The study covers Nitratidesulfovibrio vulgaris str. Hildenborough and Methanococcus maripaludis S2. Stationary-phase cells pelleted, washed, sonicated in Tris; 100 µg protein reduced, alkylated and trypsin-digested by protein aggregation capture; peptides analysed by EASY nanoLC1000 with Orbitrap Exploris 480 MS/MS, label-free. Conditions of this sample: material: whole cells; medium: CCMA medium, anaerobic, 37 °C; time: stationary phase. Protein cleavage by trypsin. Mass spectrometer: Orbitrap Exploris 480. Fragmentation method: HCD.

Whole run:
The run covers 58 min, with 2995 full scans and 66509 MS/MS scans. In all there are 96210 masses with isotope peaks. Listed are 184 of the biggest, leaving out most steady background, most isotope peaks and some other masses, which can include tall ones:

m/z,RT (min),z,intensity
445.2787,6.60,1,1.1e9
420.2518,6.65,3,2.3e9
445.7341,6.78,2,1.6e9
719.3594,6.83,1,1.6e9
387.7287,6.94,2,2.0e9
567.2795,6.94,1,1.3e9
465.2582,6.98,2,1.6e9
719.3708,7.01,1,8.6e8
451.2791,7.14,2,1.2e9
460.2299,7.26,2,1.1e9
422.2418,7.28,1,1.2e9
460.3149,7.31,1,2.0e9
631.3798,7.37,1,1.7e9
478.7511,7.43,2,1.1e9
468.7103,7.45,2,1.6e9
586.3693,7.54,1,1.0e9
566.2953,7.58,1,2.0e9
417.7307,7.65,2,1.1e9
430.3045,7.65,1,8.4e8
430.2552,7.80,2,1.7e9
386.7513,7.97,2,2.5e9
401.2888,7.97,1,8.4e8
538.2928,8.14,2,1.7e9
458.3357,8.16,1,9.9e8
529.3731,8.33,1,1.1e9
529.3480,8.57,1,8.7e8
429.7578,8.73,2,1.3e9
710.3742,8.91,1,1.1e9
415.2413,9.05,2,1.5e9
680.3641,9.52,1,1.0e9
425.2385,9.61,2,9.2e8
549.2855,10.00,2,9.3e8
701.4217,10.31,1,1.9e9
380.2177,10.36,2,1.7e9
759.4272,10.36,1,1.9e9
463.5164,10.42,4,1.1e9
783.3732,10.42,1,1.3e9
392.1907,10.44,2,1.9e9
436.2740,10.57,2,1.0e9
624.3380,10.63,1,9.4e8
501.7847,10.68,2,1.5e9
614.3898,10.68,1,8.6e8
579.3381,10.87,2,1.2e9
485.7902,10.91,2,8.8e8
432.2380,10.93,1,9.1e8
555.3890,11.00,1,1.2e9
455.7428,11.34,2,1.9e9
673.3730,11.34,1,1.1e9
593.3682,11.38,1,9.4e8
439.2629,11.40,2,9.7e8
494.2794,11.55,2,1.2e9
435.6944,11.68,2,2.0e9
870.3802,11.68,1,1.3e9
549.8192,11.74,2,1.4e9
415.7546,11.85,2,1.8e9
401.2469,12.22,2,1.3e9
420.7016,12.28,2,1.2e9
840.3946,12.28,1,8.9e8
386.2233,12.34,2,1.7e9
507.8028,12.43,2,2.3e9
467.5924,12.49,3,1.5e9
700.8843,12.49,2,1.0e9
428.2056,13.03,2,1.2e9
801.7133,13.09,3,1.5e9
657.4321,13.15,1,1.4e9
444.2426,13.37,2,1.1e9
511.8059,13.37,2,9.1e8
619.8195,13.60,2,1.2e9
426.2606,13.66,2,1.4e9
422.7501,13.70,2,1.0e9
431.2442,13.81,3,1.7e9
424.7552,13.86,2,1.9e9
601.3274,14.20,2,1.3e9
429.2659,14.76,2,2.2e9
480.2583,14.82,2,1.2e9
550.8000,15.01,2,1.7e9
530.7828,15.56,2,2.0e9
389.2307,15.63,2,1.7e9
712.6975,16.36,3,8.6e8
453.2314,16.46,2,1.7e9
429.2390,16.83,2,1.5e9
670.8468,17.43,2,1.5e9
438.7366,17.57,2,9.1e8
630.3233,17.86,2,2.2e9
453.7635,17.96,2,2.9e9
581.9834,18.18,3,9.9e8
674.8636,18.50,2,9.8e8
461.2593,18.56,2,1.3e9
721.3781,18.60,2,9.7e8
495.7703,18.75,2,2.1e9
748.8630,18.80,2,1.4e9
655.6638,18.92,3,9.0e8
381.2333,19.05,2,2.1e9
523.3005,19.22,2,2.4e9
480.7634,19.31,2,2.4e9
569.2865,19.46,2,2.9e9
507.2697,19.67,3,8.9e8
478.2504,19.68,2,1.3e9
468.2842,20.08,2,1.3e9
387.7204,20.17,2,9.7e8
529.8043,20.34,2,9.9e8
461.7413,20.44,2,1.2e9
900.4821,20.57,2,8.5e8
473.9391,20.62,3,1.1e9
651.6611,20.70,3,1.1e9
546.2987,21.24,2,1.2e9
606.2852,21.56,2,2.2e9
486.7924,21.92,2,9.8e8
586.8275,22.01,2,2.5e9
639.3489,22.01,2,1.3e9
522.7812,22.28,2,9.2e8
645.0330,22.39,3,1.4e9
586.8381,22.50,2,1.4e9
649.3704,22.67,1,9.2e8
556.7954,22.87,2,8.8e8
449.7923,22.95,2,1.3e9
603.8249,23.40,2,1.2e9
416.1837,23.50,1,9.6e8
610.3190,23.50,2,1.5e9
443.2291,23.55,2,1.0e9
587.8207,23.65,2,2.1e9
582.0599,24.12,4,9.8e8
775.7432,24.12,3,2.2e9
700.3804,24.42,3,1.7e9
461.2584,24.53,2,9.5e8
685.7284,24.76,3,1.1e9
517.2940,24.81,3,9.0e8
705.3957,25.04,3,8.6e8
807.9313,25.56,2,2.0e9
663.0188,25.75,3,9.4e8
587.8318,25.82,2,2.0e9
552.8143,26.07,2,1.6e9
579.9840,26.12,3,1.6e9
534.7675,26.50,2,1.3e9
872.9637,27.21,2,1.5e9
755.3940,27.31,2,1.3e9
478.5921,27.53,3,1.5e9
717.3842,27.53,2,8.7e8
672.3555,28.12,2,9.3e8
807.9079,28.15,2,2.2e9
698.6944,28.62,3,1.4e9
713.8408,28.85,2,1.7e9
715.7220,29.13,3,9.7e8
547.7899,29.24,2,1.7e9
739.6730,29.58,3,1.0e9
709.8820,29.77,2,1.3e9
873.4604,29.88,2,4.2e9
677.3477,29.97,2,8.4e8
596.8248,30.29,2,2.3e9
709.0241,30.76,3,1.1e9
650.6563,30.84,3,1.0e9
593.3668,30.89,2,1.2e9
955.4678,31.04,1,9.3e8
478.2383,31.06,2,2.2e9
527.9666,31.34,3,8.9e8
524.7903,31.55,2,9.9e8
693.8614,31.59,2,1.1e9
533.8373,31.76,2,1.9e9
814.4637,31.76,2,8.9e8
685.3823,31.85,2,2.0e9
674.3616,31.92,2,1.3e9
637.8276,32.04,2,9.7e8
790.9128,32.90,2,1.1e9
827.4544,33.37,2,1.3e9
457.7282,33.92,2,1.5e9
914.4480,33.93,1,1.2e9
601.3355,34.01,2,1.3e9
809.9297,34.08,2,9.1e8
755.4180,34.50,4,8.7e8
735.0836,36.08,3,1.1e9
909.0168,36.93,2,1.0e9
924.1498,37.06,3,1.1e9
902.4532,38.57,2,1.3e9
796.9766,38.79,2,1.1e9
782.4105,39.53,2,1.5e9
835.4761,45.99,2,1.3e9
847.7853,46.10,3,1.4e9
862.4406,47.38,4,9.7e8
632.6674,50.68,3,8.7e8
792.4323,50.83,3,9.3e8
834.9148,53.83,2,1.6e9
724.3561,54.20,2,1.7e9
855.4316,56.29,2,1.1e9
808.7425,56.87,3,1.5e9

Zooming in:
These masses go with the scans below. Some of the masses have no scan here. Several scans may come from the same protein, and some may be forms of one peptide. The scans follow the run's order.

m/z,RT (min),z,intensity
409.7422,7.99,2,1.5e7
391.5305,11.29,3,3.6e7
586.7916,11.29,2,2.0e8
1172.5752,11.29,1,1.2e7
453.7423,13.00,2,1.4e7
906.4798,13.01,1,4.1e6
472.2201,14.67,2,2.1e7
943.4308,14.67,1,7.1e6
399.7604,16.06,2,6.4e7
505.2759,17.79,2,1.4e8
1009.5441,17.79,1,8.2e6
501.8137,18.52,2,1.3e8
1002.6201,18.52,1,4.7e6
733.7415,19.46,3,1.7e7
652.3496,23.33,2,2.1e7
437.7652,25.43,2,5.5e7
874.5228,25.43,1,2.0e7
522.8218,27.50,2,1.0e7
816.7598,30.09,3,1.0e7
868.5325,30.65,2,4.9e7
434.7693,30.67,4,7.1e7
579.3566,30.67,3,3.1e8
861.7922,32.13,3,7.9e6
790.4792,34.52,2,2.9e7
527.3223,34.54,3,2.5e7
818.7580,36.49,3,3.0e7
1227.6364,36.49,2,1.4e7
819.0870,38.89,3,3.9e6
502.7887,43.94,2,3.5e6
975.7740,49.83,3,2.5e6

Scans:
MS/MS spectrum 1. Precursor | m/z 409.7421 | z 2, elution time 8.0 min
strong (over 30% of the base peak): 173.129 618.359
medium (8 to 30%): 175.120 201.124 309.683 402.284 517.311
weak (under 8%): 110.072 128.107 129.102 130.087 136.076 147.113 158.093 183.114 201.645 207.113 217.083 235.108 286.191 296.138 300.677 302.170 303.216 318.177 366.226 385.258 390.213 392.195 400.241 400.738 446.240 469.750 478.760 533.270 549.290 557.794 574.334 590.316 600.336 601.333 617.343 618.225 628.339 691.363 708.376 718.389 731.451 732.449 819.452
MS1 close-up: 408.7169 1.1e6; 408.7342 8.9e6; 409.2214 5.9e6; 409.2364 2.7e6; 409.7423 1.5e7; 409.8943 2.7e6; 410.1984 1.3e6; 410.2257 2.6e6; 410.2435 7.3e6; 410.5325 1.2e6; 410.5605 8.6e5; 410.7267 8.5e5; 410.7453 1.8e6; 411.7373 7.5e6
Match: SITDVKR - highly likely
Matched peaks: y(1) 175.120, y(2) 303.216, y(3) 402.284, y(4) 517.311, y(5) 618.359, y(5)²⁺ 309.683, y(6) 731.451, y(6)²⁺ 366.226, b(2) 201.124, b(3) 302.170, y(1)-NH3 158.093, y(2)-NH3 286.191, y(3)-NH3 385.258, y(5)-NH3 601.333, y(5)-H2O²⁺ 300.677, b(2)-H2O 183.114, a(2) 173.129, precursor-H2O²⁺ 400.738, internal-TD 217.083

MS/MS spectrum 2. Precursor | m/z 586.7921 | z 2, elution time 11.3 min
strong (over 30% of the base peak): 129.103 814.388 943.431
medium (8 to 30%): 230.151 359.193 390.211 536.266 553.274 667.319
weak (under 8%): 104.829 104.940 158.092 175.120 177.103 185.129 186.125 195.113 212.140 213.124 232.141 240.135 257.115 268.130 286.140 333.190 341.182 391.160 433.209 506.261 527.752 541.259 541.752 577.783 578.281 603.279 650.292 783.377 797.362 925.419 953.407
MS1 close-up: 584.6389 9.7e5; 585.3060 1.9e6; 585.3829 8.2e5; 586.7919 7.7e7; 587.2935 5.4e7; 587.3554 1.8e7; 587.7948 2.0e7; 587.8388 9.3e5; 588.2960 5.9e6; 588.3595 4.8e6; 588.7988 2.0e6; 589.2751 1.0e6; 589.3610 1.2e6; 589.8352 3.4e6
Match: TKEFNYGTGR - almost certain
Matched peaks: y(1) 175.120, y(2) 232.141, y(3) 333.190, y(4) 390.211, y(5) 553.274, y(6) 667.319, y(7) 814.388, y(8) 943.431, y(9)²⁺ 536.266, b(2) 230.151, b(3) 359.193, b(4) 506.261, b(6) 783.377, y(1)-NH3 158.092, y(6)-NH3 650.292, y(7)-NH3 797.362, y(8)-H2O 925.419, y(9)-NH3²⁺ 527.752, b(2)-H2O 212.140, b(2)-NH3 213.124, b(3)-H2O 341.182, b(5)-NH3 603.279, precursor-H2O²⁺ 577.783, precursor-NH3²⁺ 578.281, internal-EFN 391.160

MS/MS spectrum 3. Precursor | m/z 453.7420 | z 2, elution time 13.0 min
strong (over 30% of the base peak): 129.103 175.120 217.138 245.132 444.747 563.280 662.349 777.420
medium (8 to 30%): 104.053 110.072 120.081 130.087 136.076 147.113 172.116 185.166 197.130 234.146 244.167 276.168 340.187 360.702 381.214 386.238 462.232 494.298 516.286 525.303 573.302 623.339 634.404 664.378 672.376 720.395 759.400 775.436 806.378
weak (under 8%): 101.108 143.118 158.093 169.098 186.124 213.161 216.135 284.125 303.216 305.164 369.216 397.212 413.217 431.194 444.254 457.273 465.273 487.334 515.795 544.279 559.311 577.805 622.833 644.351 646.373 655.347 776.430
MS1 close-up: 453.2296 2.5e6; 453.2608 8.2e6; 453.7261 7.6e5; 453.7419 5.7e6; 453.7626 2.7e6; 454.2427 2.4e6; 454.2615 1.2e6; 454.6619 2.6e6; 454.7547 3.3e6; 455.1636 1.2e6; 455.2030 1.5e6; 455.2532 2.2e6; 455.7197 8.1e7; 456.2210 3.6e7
Match: MLVTGETR - almost certain
Matched peaks: y(1) 175.120, y(2) 276.168, y(4) 462.232, y(5) 563.280, y(6) 662.349, y(7) 775.436, b(2) 245.132, y(1)-NH3 158.093, a(2) 217.138, internal-LV-CO 185.166, internal-LV 213.161, immonium M 104.053

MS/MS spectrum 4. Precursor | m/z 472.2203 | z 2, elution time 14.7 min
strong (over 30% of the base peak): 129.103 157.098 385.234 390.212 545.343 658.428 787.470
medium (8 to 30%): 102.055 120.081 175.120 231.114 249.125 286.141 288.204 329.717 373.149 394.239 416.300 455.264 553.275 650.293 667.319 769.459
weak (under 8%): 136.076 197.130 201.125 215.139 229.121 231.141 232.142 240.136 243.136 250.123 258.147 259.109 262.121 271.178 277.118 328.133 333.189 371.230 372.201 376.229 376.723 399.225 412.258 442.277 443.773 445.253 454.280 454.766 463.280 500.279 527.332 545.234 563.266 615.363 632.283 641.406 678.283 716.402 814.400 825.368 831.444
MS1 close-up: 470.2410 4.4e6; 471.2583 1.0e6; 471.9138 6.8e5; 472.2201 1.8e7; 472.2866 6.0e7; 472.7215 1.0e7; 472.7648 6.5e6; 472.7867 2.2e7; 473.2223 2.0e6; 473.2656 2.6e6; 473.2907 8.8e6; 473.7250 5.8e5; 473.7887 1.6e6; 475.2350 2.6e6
Against scan 2, this peptide measures about 229.14 Da lighter. Shared peaks include scan 2's y(1), y(2), y(3), y(4), y(5) and y(6). Shifted by that mass: that scan's b(4) to 277.118 (b(2) here).
Match: EFNYGTGR - almost certain
Matched peaks: y(1) 175.120, y(2) 232.142, y(3) 333.189, y(4) 390.212, y(5) 553.275, y(6) 667.319, b(2) 277.118, y(4)-H2O 372.201, y(6)-NH3 650.293, b(2)-H2O 259.109, b(3)-H2O 373.149, a(1) 102.055, a(2) 249.125, immonium F 120.081, immonium Y 136.076

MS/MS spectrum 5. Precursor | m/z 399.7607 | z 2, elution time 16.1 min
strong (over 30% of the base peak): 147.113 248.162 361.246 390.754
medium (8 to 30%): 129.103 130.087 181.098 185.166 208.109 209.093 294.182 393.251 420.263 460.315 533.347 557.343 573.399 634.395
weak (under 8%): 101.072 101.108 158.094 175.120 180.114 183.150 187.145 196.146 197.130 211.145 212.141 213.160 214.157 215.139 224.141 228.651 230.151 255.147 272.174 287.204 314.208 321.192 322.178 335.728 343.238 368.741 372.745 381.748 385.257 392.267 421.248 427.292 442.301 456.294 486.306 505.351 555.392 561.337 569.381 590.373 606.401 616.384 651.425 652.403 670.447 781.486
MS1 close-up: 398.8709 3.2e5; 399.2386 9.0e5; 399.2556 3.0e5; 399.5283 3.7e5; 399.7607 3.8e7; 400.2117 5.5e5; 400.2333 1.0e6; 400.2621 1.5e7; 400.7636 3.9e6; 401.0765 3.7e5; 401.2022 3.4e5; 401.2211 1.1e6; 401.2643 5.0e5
Match: QPLVLTK - almost certain
Matched peaks: y(1) 147.113, y(2) 248.162, y(3) 361.246, y(4) 460.315, y(5) 573.399, y(5)²⁺ 287.204, y(6) 670.447, y(6)²⁺ 335.728, b(6) 652.403, y(1)-H2O 129.103, y(1)-NH3 130.087, y(2)-H2O 230.151, y(3)-H2O 343.238, y(4)-H2O 442.301, y(5)-H2O 555.392, b(2)-H2O 208.109, b(2)-NH3 209.093, b(3)-H2O 321.192, b(3)-NH3 322.178, b(4)-H2O 420.263, b(4)-NH3 421.248, b(5)-H2O 533.347, b(6)-H2O 634.395, a(1) 101.072, precursor-H2O²⁺ 390.754, internal-PL-CO 183.150, internal-LV-CO 185.166, internal-LT-CO 187.145, internal-LT-H2O 197.130, internal-PL 211.145, internal-LV 213.160, internal-LT 215.139, internal-VLT 314.208, internal-LVLT 427.292, immonium K 101.108

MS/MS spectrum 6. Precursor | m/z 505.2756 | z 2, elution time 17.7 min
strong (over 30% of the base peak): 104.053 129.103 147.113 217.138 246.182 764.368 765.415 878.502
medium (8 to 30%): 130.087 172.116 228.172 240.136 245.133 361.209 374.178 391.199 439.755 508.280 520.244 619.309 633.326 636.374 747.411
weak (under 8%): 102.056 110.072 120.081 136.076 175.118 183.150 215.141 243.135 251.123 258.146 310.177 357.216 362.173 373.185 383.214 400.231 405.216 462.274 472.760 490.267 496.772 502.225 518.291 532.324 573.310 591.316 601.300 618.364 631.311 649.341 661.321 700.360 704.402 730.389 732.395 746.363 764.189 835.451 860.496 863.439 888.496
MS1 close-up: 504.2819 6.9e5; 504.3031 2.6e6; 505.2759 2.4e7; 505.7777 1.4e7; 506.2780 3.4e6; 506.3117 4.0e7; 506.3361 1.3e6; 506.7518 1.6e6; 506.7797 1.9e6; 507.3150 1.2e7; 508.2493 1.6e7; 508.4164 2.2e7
Match: MLEKFDVK - almost certain
Matched peaks: y(1) 147.113, y(2) 246.182, y(3) 361.209, y(4) 508.280, y(5) 636.374, y(6) 765.415, y(6)²⁺ 383.214, y(7) 878.502, y(7)²⁺ 439.755, b(2) 245.133, b(3) 374.178, b(5) 649.341, b(6) 764.368, b(7) 863.439, y(1)-H2O 129.103, y(1)-NH3 130.087, y(2)-H2O 228.172, y(4)-H2O 490.267, y(5)-H2O 618.364, y(5)-NH3²⁺ 310.177, y(6)-H2O 747.411, y(7)-H2O 860.496, b(6)-H2O 746.363, a(2) 217.138, internal-LE-CO 215.141, internal-EK-H2O 240.136, internal-LE 243.135, internal-EK 258.146, internal-FDV 362.173, internal-KFD 391.199, internal-EKF 405.216, internal-EKFD 520.244, immonium E 102.056, immonium M 104.053, immonium F 120.081

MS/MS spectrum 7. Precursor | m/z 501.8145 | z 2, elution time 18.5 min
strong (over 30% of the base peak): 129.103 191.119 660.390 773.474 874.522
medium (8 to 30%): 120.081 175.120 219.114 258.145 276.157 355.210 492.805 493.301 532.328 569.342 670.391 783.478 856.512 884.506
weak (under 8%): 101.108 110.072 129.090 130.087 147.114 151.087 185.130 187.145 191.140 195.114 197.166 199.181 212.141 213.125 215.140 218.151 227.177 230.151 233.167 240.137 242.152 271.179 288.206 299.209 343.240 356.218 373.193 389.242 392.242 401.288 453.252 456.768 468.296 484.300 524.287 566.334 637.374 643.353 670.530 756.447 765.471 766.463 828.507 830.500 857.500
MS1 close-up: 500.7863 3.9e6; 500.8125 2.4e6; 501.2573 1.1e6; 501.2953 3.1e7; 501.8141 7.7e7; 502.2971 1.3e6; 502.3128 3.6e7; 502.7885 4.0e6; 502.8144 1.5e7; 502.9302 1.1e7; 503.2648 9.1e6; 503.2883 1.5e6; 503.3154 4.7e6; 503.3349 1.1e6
Match: KTLQMIIR - almost certain
Matched peaks: y(1) 175.120, y(2) 288.206, y(3) 401.288, y(4) 532.328, y(5) 660.390, y(6) 773.474, y(7) 874.522, b(2) 230.151, b(3) 343.240, b(7) 828.507, y(2)-NH3 271.179, y(6)-NH3 756.447, y(7)-H2O 856.512, y(7)-NH3 857.500, b(2)-H2O 212.141, b(2)-NH3 213.125, a(1) 101.108, precursor-H2O²⁺ 492.805, precursor-NH3²⁺ 493.301, internal-TL-CO 187.145, internal-II-CO 199.181, internal-TL 215.140, internal-II 227.177, internal-LQ 242.152, internal-LQM 373.193

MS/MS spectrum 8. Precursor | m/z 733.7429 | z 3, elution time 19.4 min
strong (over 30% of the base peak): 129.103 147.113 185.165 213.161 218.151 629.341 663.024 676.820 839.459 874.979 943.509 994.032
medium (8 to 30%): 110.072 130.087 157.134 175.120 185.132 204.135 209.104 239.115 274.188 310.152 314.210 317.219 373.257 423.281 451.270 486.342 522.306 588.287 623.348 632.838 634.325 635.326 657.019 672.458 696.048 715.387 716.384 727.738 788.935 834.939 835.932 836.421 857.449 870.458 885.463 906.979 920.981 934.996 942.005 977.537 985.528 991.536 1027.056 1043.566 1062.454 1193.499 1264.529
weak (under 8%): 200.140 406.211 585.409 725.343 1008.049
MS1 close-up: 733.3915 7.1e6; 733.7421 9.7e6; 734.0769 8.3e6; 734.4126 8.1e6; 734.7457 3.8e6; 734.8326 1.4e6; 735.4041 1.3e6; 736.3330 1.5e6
Match: unidentified

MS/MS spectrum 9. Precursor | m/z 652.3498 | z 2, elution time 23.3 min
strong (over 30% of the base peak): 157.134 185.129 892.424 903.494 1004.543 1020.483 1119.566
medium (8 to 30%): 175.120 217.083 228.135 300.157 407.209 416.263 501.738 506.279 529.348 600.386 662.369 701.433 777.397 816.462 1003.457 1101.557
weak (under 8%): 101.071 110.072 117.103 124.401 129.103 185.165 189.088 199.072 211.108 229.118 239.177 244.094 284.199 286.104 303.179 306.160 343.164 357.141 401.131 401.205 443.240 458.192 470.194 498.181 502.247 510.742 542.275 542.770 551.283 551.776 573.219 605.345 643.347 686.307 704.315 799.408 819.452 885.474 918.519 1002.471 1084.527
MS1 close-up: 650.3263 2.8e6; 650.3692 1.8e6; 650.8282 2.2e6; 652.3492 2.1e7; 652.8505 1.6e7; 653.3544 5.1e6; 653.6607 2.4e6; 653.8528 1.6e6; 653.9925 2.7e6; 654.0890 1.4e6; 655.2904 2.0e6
Match: AIDTSDTALLQR - almost certain
Matched peaks: y(1) 175.120, y(2) 303.179, y(3) 416.263, y(4) 529.348, y(5) 600.386, y(6) 701.433, y(7) 816.462, y(8) 903.494, y(9) 1004.543, y(10) 1119.566, b(2) 185.129, b(3) 300.157, b(4) 401.205, b(7) 704.315, y(10)-H2O 1101.557, y(10)-H2O²⁺ 551.283, y(10)-NH3²⁺ 551.776, b(7)-H2O 686.307, a(2) 157.134, precursor-H2O²⁺ 643.347, internal-TS 189.088, internal-DT-H2O 199.072, internal-DT 217.083, internal-ID 229.118, immonium Q 101.071
Further peaks fit a co-eluting peptide: ALVQDDGVVTMR (2+), giving b(3) 284.199, y(2) 306.160, y(3) 407.209, y(4) 506.279, y(5) 605.345, y(6) 662.369, y(7) 777.397, y(8) 892.424, y(9) 1020.483

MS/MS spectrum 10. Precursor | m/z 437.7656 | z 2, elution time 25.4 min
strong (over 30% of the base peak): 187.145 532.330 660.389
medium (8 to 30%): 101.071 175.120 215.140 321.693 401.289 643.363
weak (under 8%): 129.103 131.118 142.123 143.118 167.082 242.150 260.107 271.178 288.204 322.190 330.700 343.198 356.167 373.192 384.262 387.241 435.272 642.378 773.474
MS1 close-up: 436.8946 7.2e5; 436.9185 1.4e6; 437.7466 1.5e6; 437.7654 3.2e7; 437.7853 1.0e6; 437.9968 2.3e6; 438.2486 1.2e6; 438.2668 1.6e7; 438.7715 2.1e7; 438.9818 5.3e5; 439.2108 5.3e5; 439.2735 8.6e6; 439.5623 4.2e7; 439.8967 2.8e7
Relative to scan 7, this peptide measures about 128.10 Da lighter. Recurring here: that scan's y(1), y(2), y(3), y(4), y(5) and y(6). Shifted by that mass: that scan's b(3) to 215.140 (b(2) here).
Match: TLQMIIR - almost certain
Matched peaks: y(1) 175.120, y(2) 288.204, y(3) 401.289, y(4) 532.330, y(5) 660.389, y(5)²⁺ 330.700, y(6) 773.474, y(6)²⁺ 387.241, b(2) 215.140, b(3) 343.198, y(2)-NH3 271.178, y(3)-NH3 384.262, y(5)-NH3 643.363, a(2) 187.145, internal-LQ 242.150, internal-QM 260.107, internal-LQM 373.192, immonium Q 101.071

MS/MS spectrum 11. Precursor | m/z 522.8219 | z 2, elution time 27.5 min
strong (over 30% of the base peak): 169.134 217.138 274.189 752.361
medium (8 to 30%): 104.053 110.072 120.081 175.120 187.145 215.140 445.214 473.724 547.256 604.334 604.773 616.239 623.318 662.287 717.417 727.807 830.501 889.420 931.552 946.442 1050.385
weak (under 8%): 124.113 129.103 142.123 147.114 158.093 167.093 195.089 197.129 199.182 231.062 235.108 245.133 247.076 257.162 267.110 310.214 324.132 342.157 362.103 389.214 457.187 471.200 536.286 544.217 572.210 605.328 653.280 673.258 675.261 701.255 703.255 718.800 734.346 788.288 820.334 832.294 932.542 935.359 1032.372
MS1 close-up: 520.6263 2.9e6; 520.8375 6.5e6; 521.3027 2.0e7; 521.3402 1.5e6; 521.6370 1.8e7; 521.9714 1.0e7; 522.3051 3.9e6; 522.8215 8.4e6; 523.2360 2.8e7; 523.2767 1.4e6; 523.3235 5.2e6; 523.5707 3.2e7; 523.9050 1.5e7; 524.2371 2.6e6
Match: ITLIGSELAK - highly likely
Matched peaks: y(1) 147.114, y(6) 604.334, y(7) 717.417, y(8) 830.501, y(9) 931.552, b(2) 215.140, y(1)-H2O 129.103, b(2)-H2O 197.129, b(3)-H2O 310.214, a(2) 187.145
Further peaks fit a co-eluting peptide: LMDDFGHESFDVR (3+), giving y(1) 175.120, b(2) 245.133, y(2) 274.189, y(3) 389.214, y(4) 536.286, y(5) 623.318, y(6) 752.361, y(7) 889.420, y(8) 946.442

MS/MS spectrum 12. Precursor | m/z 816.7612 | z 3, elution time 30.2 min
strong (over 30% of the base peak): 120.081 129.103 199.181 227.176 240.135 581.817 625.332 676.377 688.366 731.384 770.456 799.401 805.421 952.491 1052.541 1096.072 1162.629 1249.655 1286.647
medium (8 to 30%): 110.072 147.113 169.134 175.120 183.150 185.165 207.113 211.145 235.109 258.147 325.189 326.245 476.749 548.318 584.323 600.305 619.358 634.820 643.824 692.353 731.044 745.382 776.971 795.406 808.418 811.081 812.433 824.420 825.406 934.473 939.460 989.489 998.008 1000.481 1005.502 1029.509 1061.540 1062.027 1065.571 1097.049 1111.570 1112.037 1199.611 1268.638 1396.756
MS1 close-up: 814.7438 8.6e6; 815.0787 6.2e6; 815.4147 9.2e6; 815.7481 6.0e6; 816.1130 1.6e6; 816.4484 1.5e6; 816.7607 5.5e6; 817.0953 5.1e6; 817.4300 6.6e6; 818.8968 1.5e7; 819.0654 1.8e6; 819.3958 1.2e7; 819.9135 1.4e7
Match: KEPVQQDGGLFSPLFEGASTGRK - almost certain
Matched peaks: y(1) 147.113, y(5) 548.318, y(6) 619.358, y(7) 676.377, y(8) 805.421, y(9) 952.491, y(9)²⁺ 476.749, y(10) 1065.571, y(11) 1162.629, y(11)²⁺ 581.817, y(12) 1249.655, y(12)²⁺ 625.332, y(16)²⁺ 812.433, y(19)²⁺ 998.008, y(21)²⁺ 1096.072, y(21)³⁺ 731.044, b(2) 258.147, b(7) 825.406, b(9) 939.460, b(10) 1052.541, b(11) 1199.611, b(11)²⁺ 600.305, b(12) 1286.647, b(12)²⁺ 643.824, b(13)²⁺ 692.353, y(1)-H2O 129.103, y(9)-H2O 934.473, y(19)-NH3²⁺ 989.489, b(2)-H2O 240.135, b(12)-H2O 1268.638, b(12)-H2O²⁺ 634.820, precursor-NH3³⁺ 811.081, internal-PL-CO 183.150, internal-FS-CO 207.113, internal-PL 211.145, internal-FS 235.109, internal-PVQ 325.189, immonium F 120.081, y(21)³⁺ iso1 731.384

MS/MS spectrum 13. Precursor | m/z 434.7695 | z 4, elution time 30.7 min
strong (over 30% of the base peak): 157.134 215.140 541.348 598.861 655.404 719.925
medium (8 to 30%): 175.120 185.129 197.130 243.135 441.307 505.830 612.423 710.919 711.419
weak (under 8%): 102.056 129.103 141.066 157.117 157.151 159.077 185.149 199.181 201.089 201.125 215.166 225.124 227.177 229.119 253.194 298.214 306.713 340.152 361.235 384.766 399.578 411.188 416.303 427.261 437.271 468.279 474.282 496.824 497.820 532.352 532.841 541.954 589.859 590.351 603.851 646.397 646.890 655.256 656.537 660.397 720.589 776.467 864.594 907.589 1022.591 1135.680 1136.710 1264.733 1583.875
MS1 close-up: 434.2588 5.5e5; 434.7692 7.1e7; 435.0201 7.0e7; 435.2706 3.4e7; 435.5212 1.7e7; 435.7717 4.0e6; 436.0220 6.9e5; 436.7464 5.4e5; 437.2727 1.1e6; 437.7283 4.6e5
Match: ALLELDAELRPVLKR - almost certain
Matched peaks: y(1) 175.120, y(3) 416.303, y(5) 612.423, y(5)²⁺ 306.713, y(6)²⁺ 384.766, y(7)²⁺ 441.307, y(8)²⁺ 505.830, y(9)²⁺ 541.348, y(9)³⁺ 361.235, y(10)²⁺ 598.861, y(10)³⁺ 399.578, y(11)²⁺ 655.404, y(11)³⁺ 437.271, y(12)²⁺ 719.925, y(13)²⁺ 776.467, b(2) 185.129, b(3) 298.214, b(4) 427.261, y(8)-H2O²⁺ 496.824, y(10)-H2O²⁺ 589.859, y(10)-NH3²⁺ 590.351, y(11)-H2O²⁺ 646.397, y(11)-NH3²⁺ 646.890, y(12)-H2O²⁺ 710.919, y(12)-NH3²⁺ 711.419, a(2) 157.134, internal-PV 197.130, internal-LL-CO 199.181, internal-AE 201.089, internal-LD-CO 201.125, internal-LE-CO 215.140, internal-LE-H2O 225.124, internal-LL 227.177, internal-LD 229.119, internal-LE 243.135, immonium E 102.056

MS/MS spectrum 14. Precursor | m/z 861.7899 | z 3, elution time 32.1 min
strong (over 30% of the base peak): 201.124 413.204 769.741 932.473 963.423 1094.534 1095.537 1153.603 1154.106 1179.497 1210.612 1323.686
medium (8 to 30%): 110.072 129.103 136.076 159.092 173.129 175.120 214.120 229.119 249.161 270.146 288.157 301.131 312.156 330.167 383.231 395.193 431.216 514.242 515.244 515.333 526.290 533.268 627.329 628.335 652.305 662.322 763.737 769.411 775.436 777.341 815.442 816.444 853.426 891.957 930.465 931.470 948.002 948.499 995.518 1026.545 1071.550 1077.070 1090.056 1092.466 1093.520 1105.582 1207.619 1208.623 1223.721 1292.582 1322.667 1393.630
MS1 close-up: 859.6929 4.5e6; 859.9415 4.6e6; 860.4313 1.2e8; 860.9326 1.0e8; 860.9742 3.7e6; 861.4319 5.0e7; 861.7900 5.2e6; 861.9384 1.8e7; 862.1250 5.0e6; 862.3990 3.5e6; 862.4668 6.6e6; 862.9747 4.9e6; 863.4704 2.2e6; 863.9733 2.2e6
Match: LYPGTGVIEIN(deam)GRPYEEFFPRK - about even
Matched peaks: y(14)²⁺ 891.957, y(15)²⁺ 948.499, y(17)²⁺ 1026.545, y(18)²⁺ 1077.070, y(19)²⁺ 1105.582, y(20)²⁺ 1154.106, y(20)³⁺ 769.741, b(15)²⁺ 816.444, y(1)-H2O 129.103, b(21)-NH3²⁺ 1210.612, a(2) 249.161, immonium Y 136.076

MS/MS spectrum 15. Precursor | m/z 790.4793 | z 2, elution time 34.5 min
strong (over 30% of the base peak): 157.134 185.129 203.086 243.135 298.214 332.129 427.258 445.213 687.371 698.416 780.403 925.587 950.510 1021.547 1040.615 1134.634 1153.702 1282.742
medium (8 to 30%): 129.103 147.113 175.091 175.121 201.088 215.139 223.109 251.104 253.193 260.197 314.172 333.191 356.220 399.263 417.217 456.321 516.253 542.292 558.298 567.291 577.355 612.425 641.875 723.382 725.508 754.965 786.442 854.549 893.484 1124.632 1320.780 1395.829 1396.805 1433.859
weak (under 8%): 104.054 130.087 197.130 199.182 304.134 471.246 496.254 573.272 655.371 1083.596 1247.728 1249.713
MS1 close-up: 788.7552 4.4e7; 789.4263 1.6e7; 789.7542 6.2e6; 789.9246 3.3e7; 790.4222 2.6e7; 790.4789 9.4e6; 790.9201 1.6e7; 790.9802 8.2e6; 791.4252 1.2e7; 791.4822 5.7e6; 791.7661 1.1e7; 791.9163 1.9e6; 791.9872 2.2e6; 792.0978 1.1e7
Against scan 13, this peptide measures about 156.10 Da lighter. Shared peaks include scan 13's b(2), b(3) and b(4). Moved by the same mass, divided by the ion's charge: scan 13's y(3) to 260.197 (y(2) here), y(5) to 456.321 (y(4) here), y(11)²⁺ to 577.355 (y(10)²⁺ here), y(12)²⁺ to 641.875 (y(11)²⁺ here), y(13)²⁺ to 698.416 (y(12)²⁺ here).
Match: ALLELDAELRPVLK - almost certain
Matched peaks: y(1) 147.113, y(2) 260.197, y(4) 456.321, y(5) 612.425, y(6) 725.508, y(7) 854.549, y(8) 925.587, y(9) 1040.615, y(10) 1153.702, y(10)²⁺ 577.355, y(11) 1282.742, y(11)²⁺ 641.875, y(12) 1395.829, y(12)²⁺ 698.416, y(13)²⁺ 754.965, b(2) 185.129, b(3) 298.214, b(4) 427.258, b(6) 655.371, b(10) 1124.632, b(13) 1433.859, y(1)-H2O 129.103, y(1)-NH3 130.087, a(2) 157.134, a(4) 399.263, internal-PV 197.130, internal-AE 201.088, internal-LE-CO 215.139, internal-LE 243.135, internal-AEL 314.172, internal-LLE 356.220, internal-LELD 471.246
Further peaks fit a co-eluting peptide: MAEIIAGLGGVAYSAR (2+), giving y(1) 175.121, b(2) 203.086, b(3) 332.129, y(3) 333.191, b(4) 445.213, y(4) 496.254, b(5) 558.298, y(5) 567.291, y(7) 723.382, y(8) 780.403, y(9) 893.484, y(10) 950.510, y(11) 1021.547, b(12) 1083.596, y(12) 1134.634

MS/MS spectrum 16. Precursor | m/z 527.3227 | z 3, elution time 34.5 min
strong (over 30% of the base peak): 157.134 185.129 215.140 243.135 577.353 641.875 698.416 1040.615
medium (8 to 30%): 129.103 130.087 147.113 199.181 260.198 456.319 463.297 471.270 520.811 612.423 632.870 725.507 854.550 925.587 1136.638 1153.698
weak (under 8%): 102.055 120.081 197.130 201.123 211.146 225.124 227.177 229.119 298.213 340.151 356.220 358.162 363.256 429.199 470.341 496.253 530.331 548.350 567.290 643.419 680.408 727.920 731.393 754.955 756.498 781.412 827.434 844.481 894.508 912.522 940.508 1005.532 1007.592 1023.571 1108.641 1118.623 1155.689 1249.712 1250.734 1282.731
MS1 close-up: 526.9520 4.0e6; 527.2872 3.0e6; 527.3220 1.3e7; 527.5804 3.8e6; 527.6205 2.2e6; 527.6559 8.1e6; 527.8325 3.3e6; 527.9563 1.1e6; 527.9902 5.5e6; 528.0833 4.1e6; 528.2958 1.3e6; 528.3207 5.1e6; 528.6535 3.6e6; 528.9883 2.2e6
Same neutral mass as scan 15, in a different charge state and at about the same time. The peaks in common include that scan's y(8), y(9), y(10), y(10)²⁺, y(11), y(11)²⁺, y(12)²⁺ and y(13)²⁺.
Match: ALLELDAELRPVLK - almost certain
Matched peaks: y(1) 147.113, y(2) 260.198, y(4) 456.319, y(5) 612.423, y(6) 725.507, y(6)²⁺ 363.256, y(7) 854.550, y(8) 925.587, y(8)²⁺ 463.297, y(9) 1040.615, y(9)²⁺ 520.811, y(10) 1153.698, y(10)²⁺ 577.353, y(11) 1282.731, y(11)²⁺ 641.875, y(12)²⁺ 698.416, y(13)²⁺ 754.955, b(2) 185.129, b(3) 298.213, y(1)-H2O 129.103, y(1)-NH3 130.087, y(11)-H2O²⁺ 632.870, a(2) 157.134, internal-PV 197.130, internal-LL-CO 199.181, internal-LD-CO 201.123, internal-LE-CO 215.140, internal-LE-H2O 225.124, internal-LL 227.177, internal-LD 229.119, internal-LE 243.135, internal-ELD-H2O 340.151, internal-LLE 356.220, internal-ELD 358.162, internal-ELDA 429.199, immonium E 102.055

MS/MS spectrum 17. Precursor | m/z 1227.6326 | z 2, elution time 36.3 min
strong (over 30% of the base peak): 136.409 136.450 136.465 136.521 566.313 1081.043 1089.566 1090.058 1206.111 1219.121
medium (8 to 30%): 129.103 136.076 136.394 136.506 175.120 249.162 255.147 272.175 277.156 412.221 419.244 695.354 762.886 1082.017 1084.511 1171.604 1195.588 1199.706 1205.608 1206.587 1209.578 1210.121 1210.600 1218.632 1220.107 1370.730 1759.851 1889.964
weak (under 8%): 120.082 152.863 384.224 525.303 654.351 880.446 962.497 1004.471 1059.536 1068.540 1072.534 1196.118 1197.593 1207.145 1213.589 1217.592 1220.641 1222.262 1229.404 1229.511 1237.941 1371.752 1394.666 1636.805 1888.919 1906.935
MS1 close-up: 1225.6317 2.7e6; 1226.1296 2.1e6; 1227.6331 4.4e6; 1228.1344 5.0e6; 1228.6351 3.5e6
Match: LYPGTGVIEINGRPYEEFFPR - highly likely
Matched peaks: y(1) 175.120, y(2) 272.175, y(3) 419.244, y(4) 566.313, y(5) 695.354, y(8) 1084.511, y(12)²⁺ 762.886, y(19)²⁺ 1089.566, b(2) 277.156, b(13) 1370.730, b(16)²⁺ 880.446, b(17) 1888.919, y(2)-NH3 255.147, y(11)-NH3 1394.666, y(13)-NH3 1636.805, y(19)-NH3²⁺ 1081.043, b(12)-NH3 1197.593, a(2) 249.162, precursor-H2O²⁺ 1218.632, precursor-NH3²⁺ 1219.121, internal-PGTGV 412.221, internal-PGTGVI 525.303, immonium F 120.082, immonium Y 136.076, y(19)²⁺ iso1 1090.058

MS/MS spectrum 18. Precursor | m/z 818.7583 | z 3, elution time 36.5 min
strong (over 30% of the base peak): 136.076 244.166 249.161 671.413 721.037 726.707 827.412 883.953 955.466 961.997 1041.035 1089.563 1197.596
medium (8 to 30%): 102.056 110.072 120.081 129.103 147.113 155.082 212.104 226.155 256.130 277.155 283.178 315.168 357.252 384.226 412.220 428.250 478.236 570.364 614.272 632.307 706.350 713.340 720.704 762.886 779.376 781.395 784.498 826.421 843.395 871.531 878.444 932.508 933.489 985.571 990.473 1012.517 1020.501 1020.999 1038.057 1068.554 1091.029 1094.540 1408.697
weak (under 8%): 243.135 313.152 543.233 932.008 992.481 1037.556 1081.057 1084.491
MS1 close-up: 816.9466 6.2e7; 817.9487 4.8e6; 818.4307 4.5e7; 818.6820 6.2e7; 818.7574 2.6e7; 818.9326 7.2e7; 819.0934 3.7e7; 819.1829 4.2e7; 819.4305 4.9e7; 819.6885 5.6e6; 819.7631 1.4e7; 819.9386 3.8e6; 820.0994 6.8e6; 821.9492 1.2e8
The same neutral mass as scan 17, in a different charge state and at about the same time. The peaks in common include that scan's b(2), y(12)²⁺ and y(19)²⁺.
Match: LYPGTGVIEINGRPYEEFFPR - almost certain
Matched peaks: y(11)²⁺ 706.350, y(12)²⁺ 762.886, y(13)²⁺ 827.412, y(14)²⁺ 883.953, y(15)²⁺ 933.489, y(16)²⁺ 961.997, y(17)²⁺ 1012.517, y(18)²⁺ 1041.035, y(19)²⁺ 1089.563, y(19)³⁺ 726.707, b(2) 277.155, y(19)-NH3²⁺ 1081.057, a(2) 249.161, internal-PGT 256.130, internal-PGTG 313.152, internal-GTGV 315.168, internal-PGTGV 412.220, immonium E 102.056, immonium F 120.081, immonium Y 136.076

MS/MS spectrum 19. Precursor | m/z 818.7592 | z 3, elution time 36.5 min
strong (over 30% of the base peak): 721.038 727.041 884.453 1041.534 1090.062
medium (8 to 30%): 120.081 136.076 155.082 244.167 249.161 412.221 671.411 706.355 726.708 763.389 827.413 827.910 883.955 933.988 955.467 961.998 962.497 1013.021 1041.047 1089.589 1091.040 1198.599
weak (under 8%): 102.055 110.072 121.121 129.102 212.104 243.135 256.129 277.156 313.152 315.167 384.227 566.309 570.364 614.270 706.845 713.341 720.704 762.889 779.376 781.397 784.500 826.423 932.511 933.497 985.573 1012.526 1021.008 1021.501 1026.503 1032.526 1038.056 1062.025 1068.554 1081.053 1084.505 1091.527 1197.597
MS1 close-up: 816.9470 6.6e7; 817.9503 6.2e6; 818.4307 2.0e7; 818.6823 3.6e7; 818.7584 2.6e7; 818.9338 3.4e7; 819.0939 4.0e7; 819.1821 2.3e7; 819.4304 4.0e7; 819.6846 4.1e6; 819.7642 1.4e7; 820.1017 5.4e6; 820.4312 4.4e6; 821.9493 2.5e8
Same precursor as scan 18 and at about the same time. Recurring here: that scan's y(12)²⁺, y(13)²⁺, y(14)²⁺, y(15)²⁺, y(16)²⁺, y(17)²⁺, y(18)²⁺ and y(19)³⁺.
Match: LYPGTGVIEINGRPYEEFFPR - almost certain
Matched peaks: y(4) 566.309, y(8) 1084.505, y(11)²⁺ 706.355, y(12)²⁺ 762.889, y(13)²⁺ 827.413, y(14)²⁺ 883.955, y(15)²⁺ 933.497, y(16)²⁺ 961.998, y(17)²⁺ 1012.526, y(18)²⁺ 1041.047, y(19)³⁺ 726.708, b(2) 277.156, y(18)-NH3²⁺ 1032.526, y(19)-NH3²⁺ 1081.053, b(12)-NH3 1197.597, a(2) 249.161, internal-PGT 256.129, internal-PGTG 313.152, internal-GTGV 315.167, internal-PGTGV 412.221, immonium E 102.055, immonium F 120.081, immonium Y 136.076, y(12)²⁺ iso1 763.389, y(13)²⁺ iso1 827.910, y(14)²⁺ iso1 884.453, b(12)-NH3 iso1 1198.599

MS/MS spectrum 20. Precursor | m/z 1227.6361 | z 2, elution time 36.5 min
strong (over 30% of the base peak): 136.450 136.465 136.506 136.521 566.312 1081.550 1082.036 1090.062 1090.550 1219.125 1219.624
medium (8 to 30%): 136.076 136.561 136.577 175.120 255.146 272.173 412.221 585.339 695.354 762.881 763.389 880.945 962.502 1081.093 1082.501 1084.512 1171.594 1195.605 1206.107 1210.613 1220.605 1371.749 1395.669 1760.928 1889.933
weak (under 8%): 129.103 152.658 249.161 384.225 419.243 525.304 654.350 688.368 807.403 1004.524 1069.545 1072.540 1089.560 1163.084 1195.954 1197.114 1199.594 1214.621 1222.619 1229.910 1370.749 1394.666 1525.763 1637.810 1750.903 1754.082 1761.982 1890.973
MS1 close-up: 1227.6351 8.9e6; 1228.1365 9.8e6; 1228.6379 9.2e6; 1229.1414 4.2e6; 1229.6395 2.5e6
The same neutral mass as scan 19, in a different charge state and at about the same time. Shared peaks include that scan's y(4), y(8) and y(12)²⁺.
Match: LYPGTGVIEINGRPYEEFFPR - almost certain
Matched peaks: y(1) 175.120, y(2) 272.173, y(3) 419.243, y(4) 566.312, y(5) 695.354, y(8) 1084.512, y(12)²⁺ 762.881, y(19)²⁺ 1089.560, b(7) 688.368, b(13) 1370.749, y(2)-NH3 255.146, y(11)-NH3 1394.666, a(2) 249.161, precursor-NH3²⁺ 1219.125, immonium Y 136.076, precursor-NH3²⁺ iso1 1219.624, b(13) iso1 1371.749, y(11)-NH3 iso1 1395.669

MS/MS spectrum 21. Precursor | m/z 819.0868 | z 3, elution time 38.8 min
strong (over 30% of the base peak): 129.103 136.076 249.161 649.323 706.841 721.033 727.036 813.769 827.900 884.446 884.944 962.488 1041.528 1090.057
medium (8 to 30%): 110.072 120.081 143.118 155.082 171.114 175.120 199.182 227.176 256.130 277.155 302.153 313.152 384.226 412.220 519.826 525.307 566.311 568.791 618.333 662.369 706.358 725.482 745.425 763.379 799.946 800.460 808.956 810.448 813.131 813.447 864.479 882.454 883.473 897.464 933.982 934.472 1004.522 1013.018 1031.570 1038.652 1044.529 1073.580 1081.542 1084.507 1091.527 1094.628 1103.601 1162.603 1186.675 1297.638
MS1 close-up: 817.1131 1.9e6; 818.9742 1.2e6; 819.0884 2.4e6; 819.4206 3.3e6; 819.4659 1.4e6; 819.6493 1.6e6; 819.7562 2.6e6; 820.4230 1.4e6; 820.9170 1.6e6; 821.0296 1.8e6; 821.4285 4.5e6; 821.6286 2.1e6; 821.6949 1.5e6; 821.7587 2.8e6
Against scan 20, this peptide measures about 0.98 Da heavier. The peaks in common include scan 20's y(1), y(4) and y(8). Shifted by that mass, divided by the ion's charge: scan 20's y(12)²⁺ to 763.379, y(19)²⁺ to 1090.057.
Match: LYPGTGVIEIN(deam)GRPYEEFFPR - almost certain
Matched peaks: y(1) 175.120, y(4) 566.311, y(8) 1084.507, y(10) 1297.638, y(10)²⁺ 649.323, y(11)²⁺ 706.841, y(12)²⁺ 763.379, y(13)²⁺ 827.900, y(14)²⁺ 884.446, y(15)²⁺ 933.982, y(16)²⁺ 962.488, y(17)²⁺ 1013.018, y(18)²⁺ 1041.528, y(19)²⁺ 1090.057, y(19)³⁺ 727.036, b(2) 277.155, y(19)-NH3²⁺ 1081.542, a(2) 249.161, internal-PG 155.082, internal-PGT 256.130, internal-PGTG 313.152, internal-PGTGV 412.220, internal-PGTGVI 525.307, immonium F 120.081, immonium Y 136.076, y(14)²⁺ iso1 884.944

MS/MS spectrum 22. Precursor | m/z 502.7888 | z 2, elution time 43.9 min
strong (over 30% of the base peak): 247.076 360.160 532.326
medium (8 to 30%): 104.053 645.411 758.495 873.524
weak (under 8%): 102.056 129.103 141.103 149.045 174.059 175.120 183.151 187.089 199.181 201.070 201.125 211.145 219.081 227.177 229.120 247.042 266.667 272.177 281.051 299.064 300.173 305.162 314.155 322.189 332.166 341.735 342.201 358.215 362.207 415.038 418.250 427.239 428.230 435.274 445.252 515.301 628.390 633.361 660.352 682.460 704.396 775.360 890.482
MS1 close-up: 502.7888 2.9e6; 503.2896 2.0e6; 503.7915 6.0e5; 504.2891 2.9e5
Match: MDLLPLFR - almost certain
Matched peaks: y(1) 175.120, y(2) 322.189, y(3) 435.274, y(4) 532.326, y(4)²⁺ 266.667, y(5) 645.411, y(6) 758.495, y(7) 873.524, b(2) 247.076, b(3) 360.160, y(2)-NH3 305.162, y(3)-NH3 418.250, y(4)-NH3 515.301, y(5)-NH3 628.390, a(2) 219.081, a(3) 332.166, internal-LP-CO 183.151, internal-LL-CO 199.181, internal-DL-CO 201.125, internal-LP 211.145, internal-LL 227.177, internal-DL 229.120, internal-PLF 358.215, immonium M 104.053

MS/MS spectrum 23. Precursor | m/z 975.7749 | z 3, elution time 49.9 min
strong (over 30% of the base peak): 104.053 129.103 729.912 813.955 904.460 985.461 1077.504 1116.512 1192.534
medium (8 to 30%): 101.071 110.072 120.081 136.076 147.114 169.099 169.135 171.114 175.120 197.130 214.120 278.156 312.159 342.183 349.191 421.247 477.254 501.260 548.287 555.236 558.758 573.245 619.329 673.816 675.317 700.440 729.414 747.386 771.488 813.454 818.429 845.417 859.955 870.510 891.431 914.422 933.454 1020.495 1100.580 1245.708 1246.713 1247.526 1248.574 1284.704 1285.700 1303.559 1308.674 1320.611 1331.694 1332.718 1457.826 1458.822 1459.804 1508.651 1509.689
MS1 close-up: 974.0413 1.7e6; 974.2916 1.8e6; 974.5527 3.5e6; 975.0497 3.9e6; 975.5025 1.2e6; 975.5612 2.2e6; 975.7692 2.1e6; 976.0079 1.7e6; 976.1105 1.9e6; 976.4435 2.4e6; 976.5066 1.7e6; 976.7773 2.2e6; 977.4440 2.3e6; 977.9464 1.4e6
Match: AGQGGMAPMLAMMVAGMQDGSDAQAAQAMK - almost certain
Matched peaks: y(1) 147.114, y(2) 278.156, y(3) 349.191, y(4) 477.254, y(5) 548.287, y(6) 619.329, y(7) 747.386, y(8) 818.429, y(9) 933.454, y(10) 1020.495, y(11) 1077.504, y(12) 1192.534, y(13) 1320.611, y(15) 1508.651, b(7) 573.245, b(10) 914.422, b(11) 985.461, b(12) 1116.512, b(13) 1247.526, y(1)-H2O 129.103, y(13)-NH3 1303.559, b(7)-H2O 555.236, a(2) 101.071, internal-AP 169.099, internal-VA 171.114, immonium M 104.053

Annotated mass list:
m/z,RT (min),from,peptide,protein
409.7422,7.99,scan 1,SITDVKR,DUF2939 domain-containing protein (Q72DC1)
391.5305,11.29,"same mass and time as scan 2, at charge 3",TKEFNYGTGR,rpsI
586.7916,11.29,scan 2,TKEFNYGTGR,rpsI
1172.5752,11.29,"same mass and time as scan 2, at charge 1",TKEFNYGTGR,rpsI
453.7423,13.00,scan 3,MLVTGETR,DUF2939 domain-containing protein (Q72DC1)
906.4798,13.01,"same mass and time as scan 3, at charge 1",MLVTGETR,DUF2939 domain-containing protein (Q72DC1)
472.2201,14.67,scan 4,EFNYGTGR,rpsI
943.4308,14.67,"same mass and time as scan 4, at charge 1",EFNYGTGR,rpsI
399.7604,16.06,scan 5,QPLVLTK,rpsI
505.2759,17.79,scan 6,MLEKFDVK,rpsI
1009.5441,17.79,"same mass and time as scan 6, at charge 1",MLEKFDVK,rpsI
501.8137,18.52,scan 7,KTLQMIIR,rpsI
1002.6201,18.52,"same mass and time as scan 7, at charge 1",KTLQMIIR,rpsI
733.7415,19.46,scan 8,unknown,-
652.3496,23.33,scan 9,AIDTSDTALLQR,DUF2939 domain-containing protein (Q72DC1)
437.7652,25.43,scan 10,TLQMIIR,rpsI
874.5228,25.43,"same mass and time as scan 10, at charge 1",TLQMIIR,rpsI
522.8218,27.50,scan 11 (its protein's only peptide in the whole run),ITLIGSELAK,MMP1679 (or a close relative) (rests on one peptide)
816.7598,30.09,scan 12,KEPVQQDGGLFSPLFEGASTGRK,DUF2939 domain-containing protein (Q72DC1)
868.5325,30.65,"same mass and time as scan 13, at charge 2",ALLELDAELRPVLKR,rpsI
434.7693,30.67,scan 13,ALLELDAELRPVLKR,rpsI
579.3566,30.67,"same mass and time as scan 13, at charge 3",ALLELDAELRPVLKR,rpsI
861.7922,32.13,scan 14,LYPGTGVIEIN(deam)GRPYEEFFPRK (uncertain),"rpsI, if the peptide is right"
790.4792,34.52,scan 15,ALLELDAELRPVLK,rpsI
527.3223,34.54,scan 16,ALLELDAELRPVLK,rpsI
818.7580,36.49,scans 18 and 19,LYPGTGVIEINGRPYEEFFPR,rpsI
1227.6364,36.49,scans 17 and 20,LYPGTGVIEINGRPYEEFFPR,rpsI
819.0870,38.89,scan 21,LYPGTGVIEIN(deam)GRPYEEFFPR,rpsI
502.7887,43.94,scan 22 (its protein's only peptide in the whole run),MDLLPLFR,"Glycosyl transferase, group 1 family protein (Q72B34) (rests on one peptide)"
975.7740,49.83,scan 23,AGQGGMAPMLAMMVAGMQDGSDAQAAQAMK,DUF2939 domain-containing protein (Q72DC1)

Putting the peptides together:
- Scans 1, 3, 9, 12 and 23: 5 peptides of DUF2939 domain-containing protein (DVU_1008, Q72DC1, Nitratidesulfovibrio vulgaris). These scans cover residues 83-94, 121-158, 176-198 and 202-208 of its 267 residues.
- Scans 2, 4, 5, 6, 7, 10, 13, 15, 16, 17, 18, 19, 20 and 21: 9 peptides of Small ribosomal subunit protein uS9 (rpsI, Q728T3, Nitratidesulfovibrio vulgaris). These scans cover residues 2-11, 21-64 and 86-100 of its 130 residues. Scan 14 may belong here too.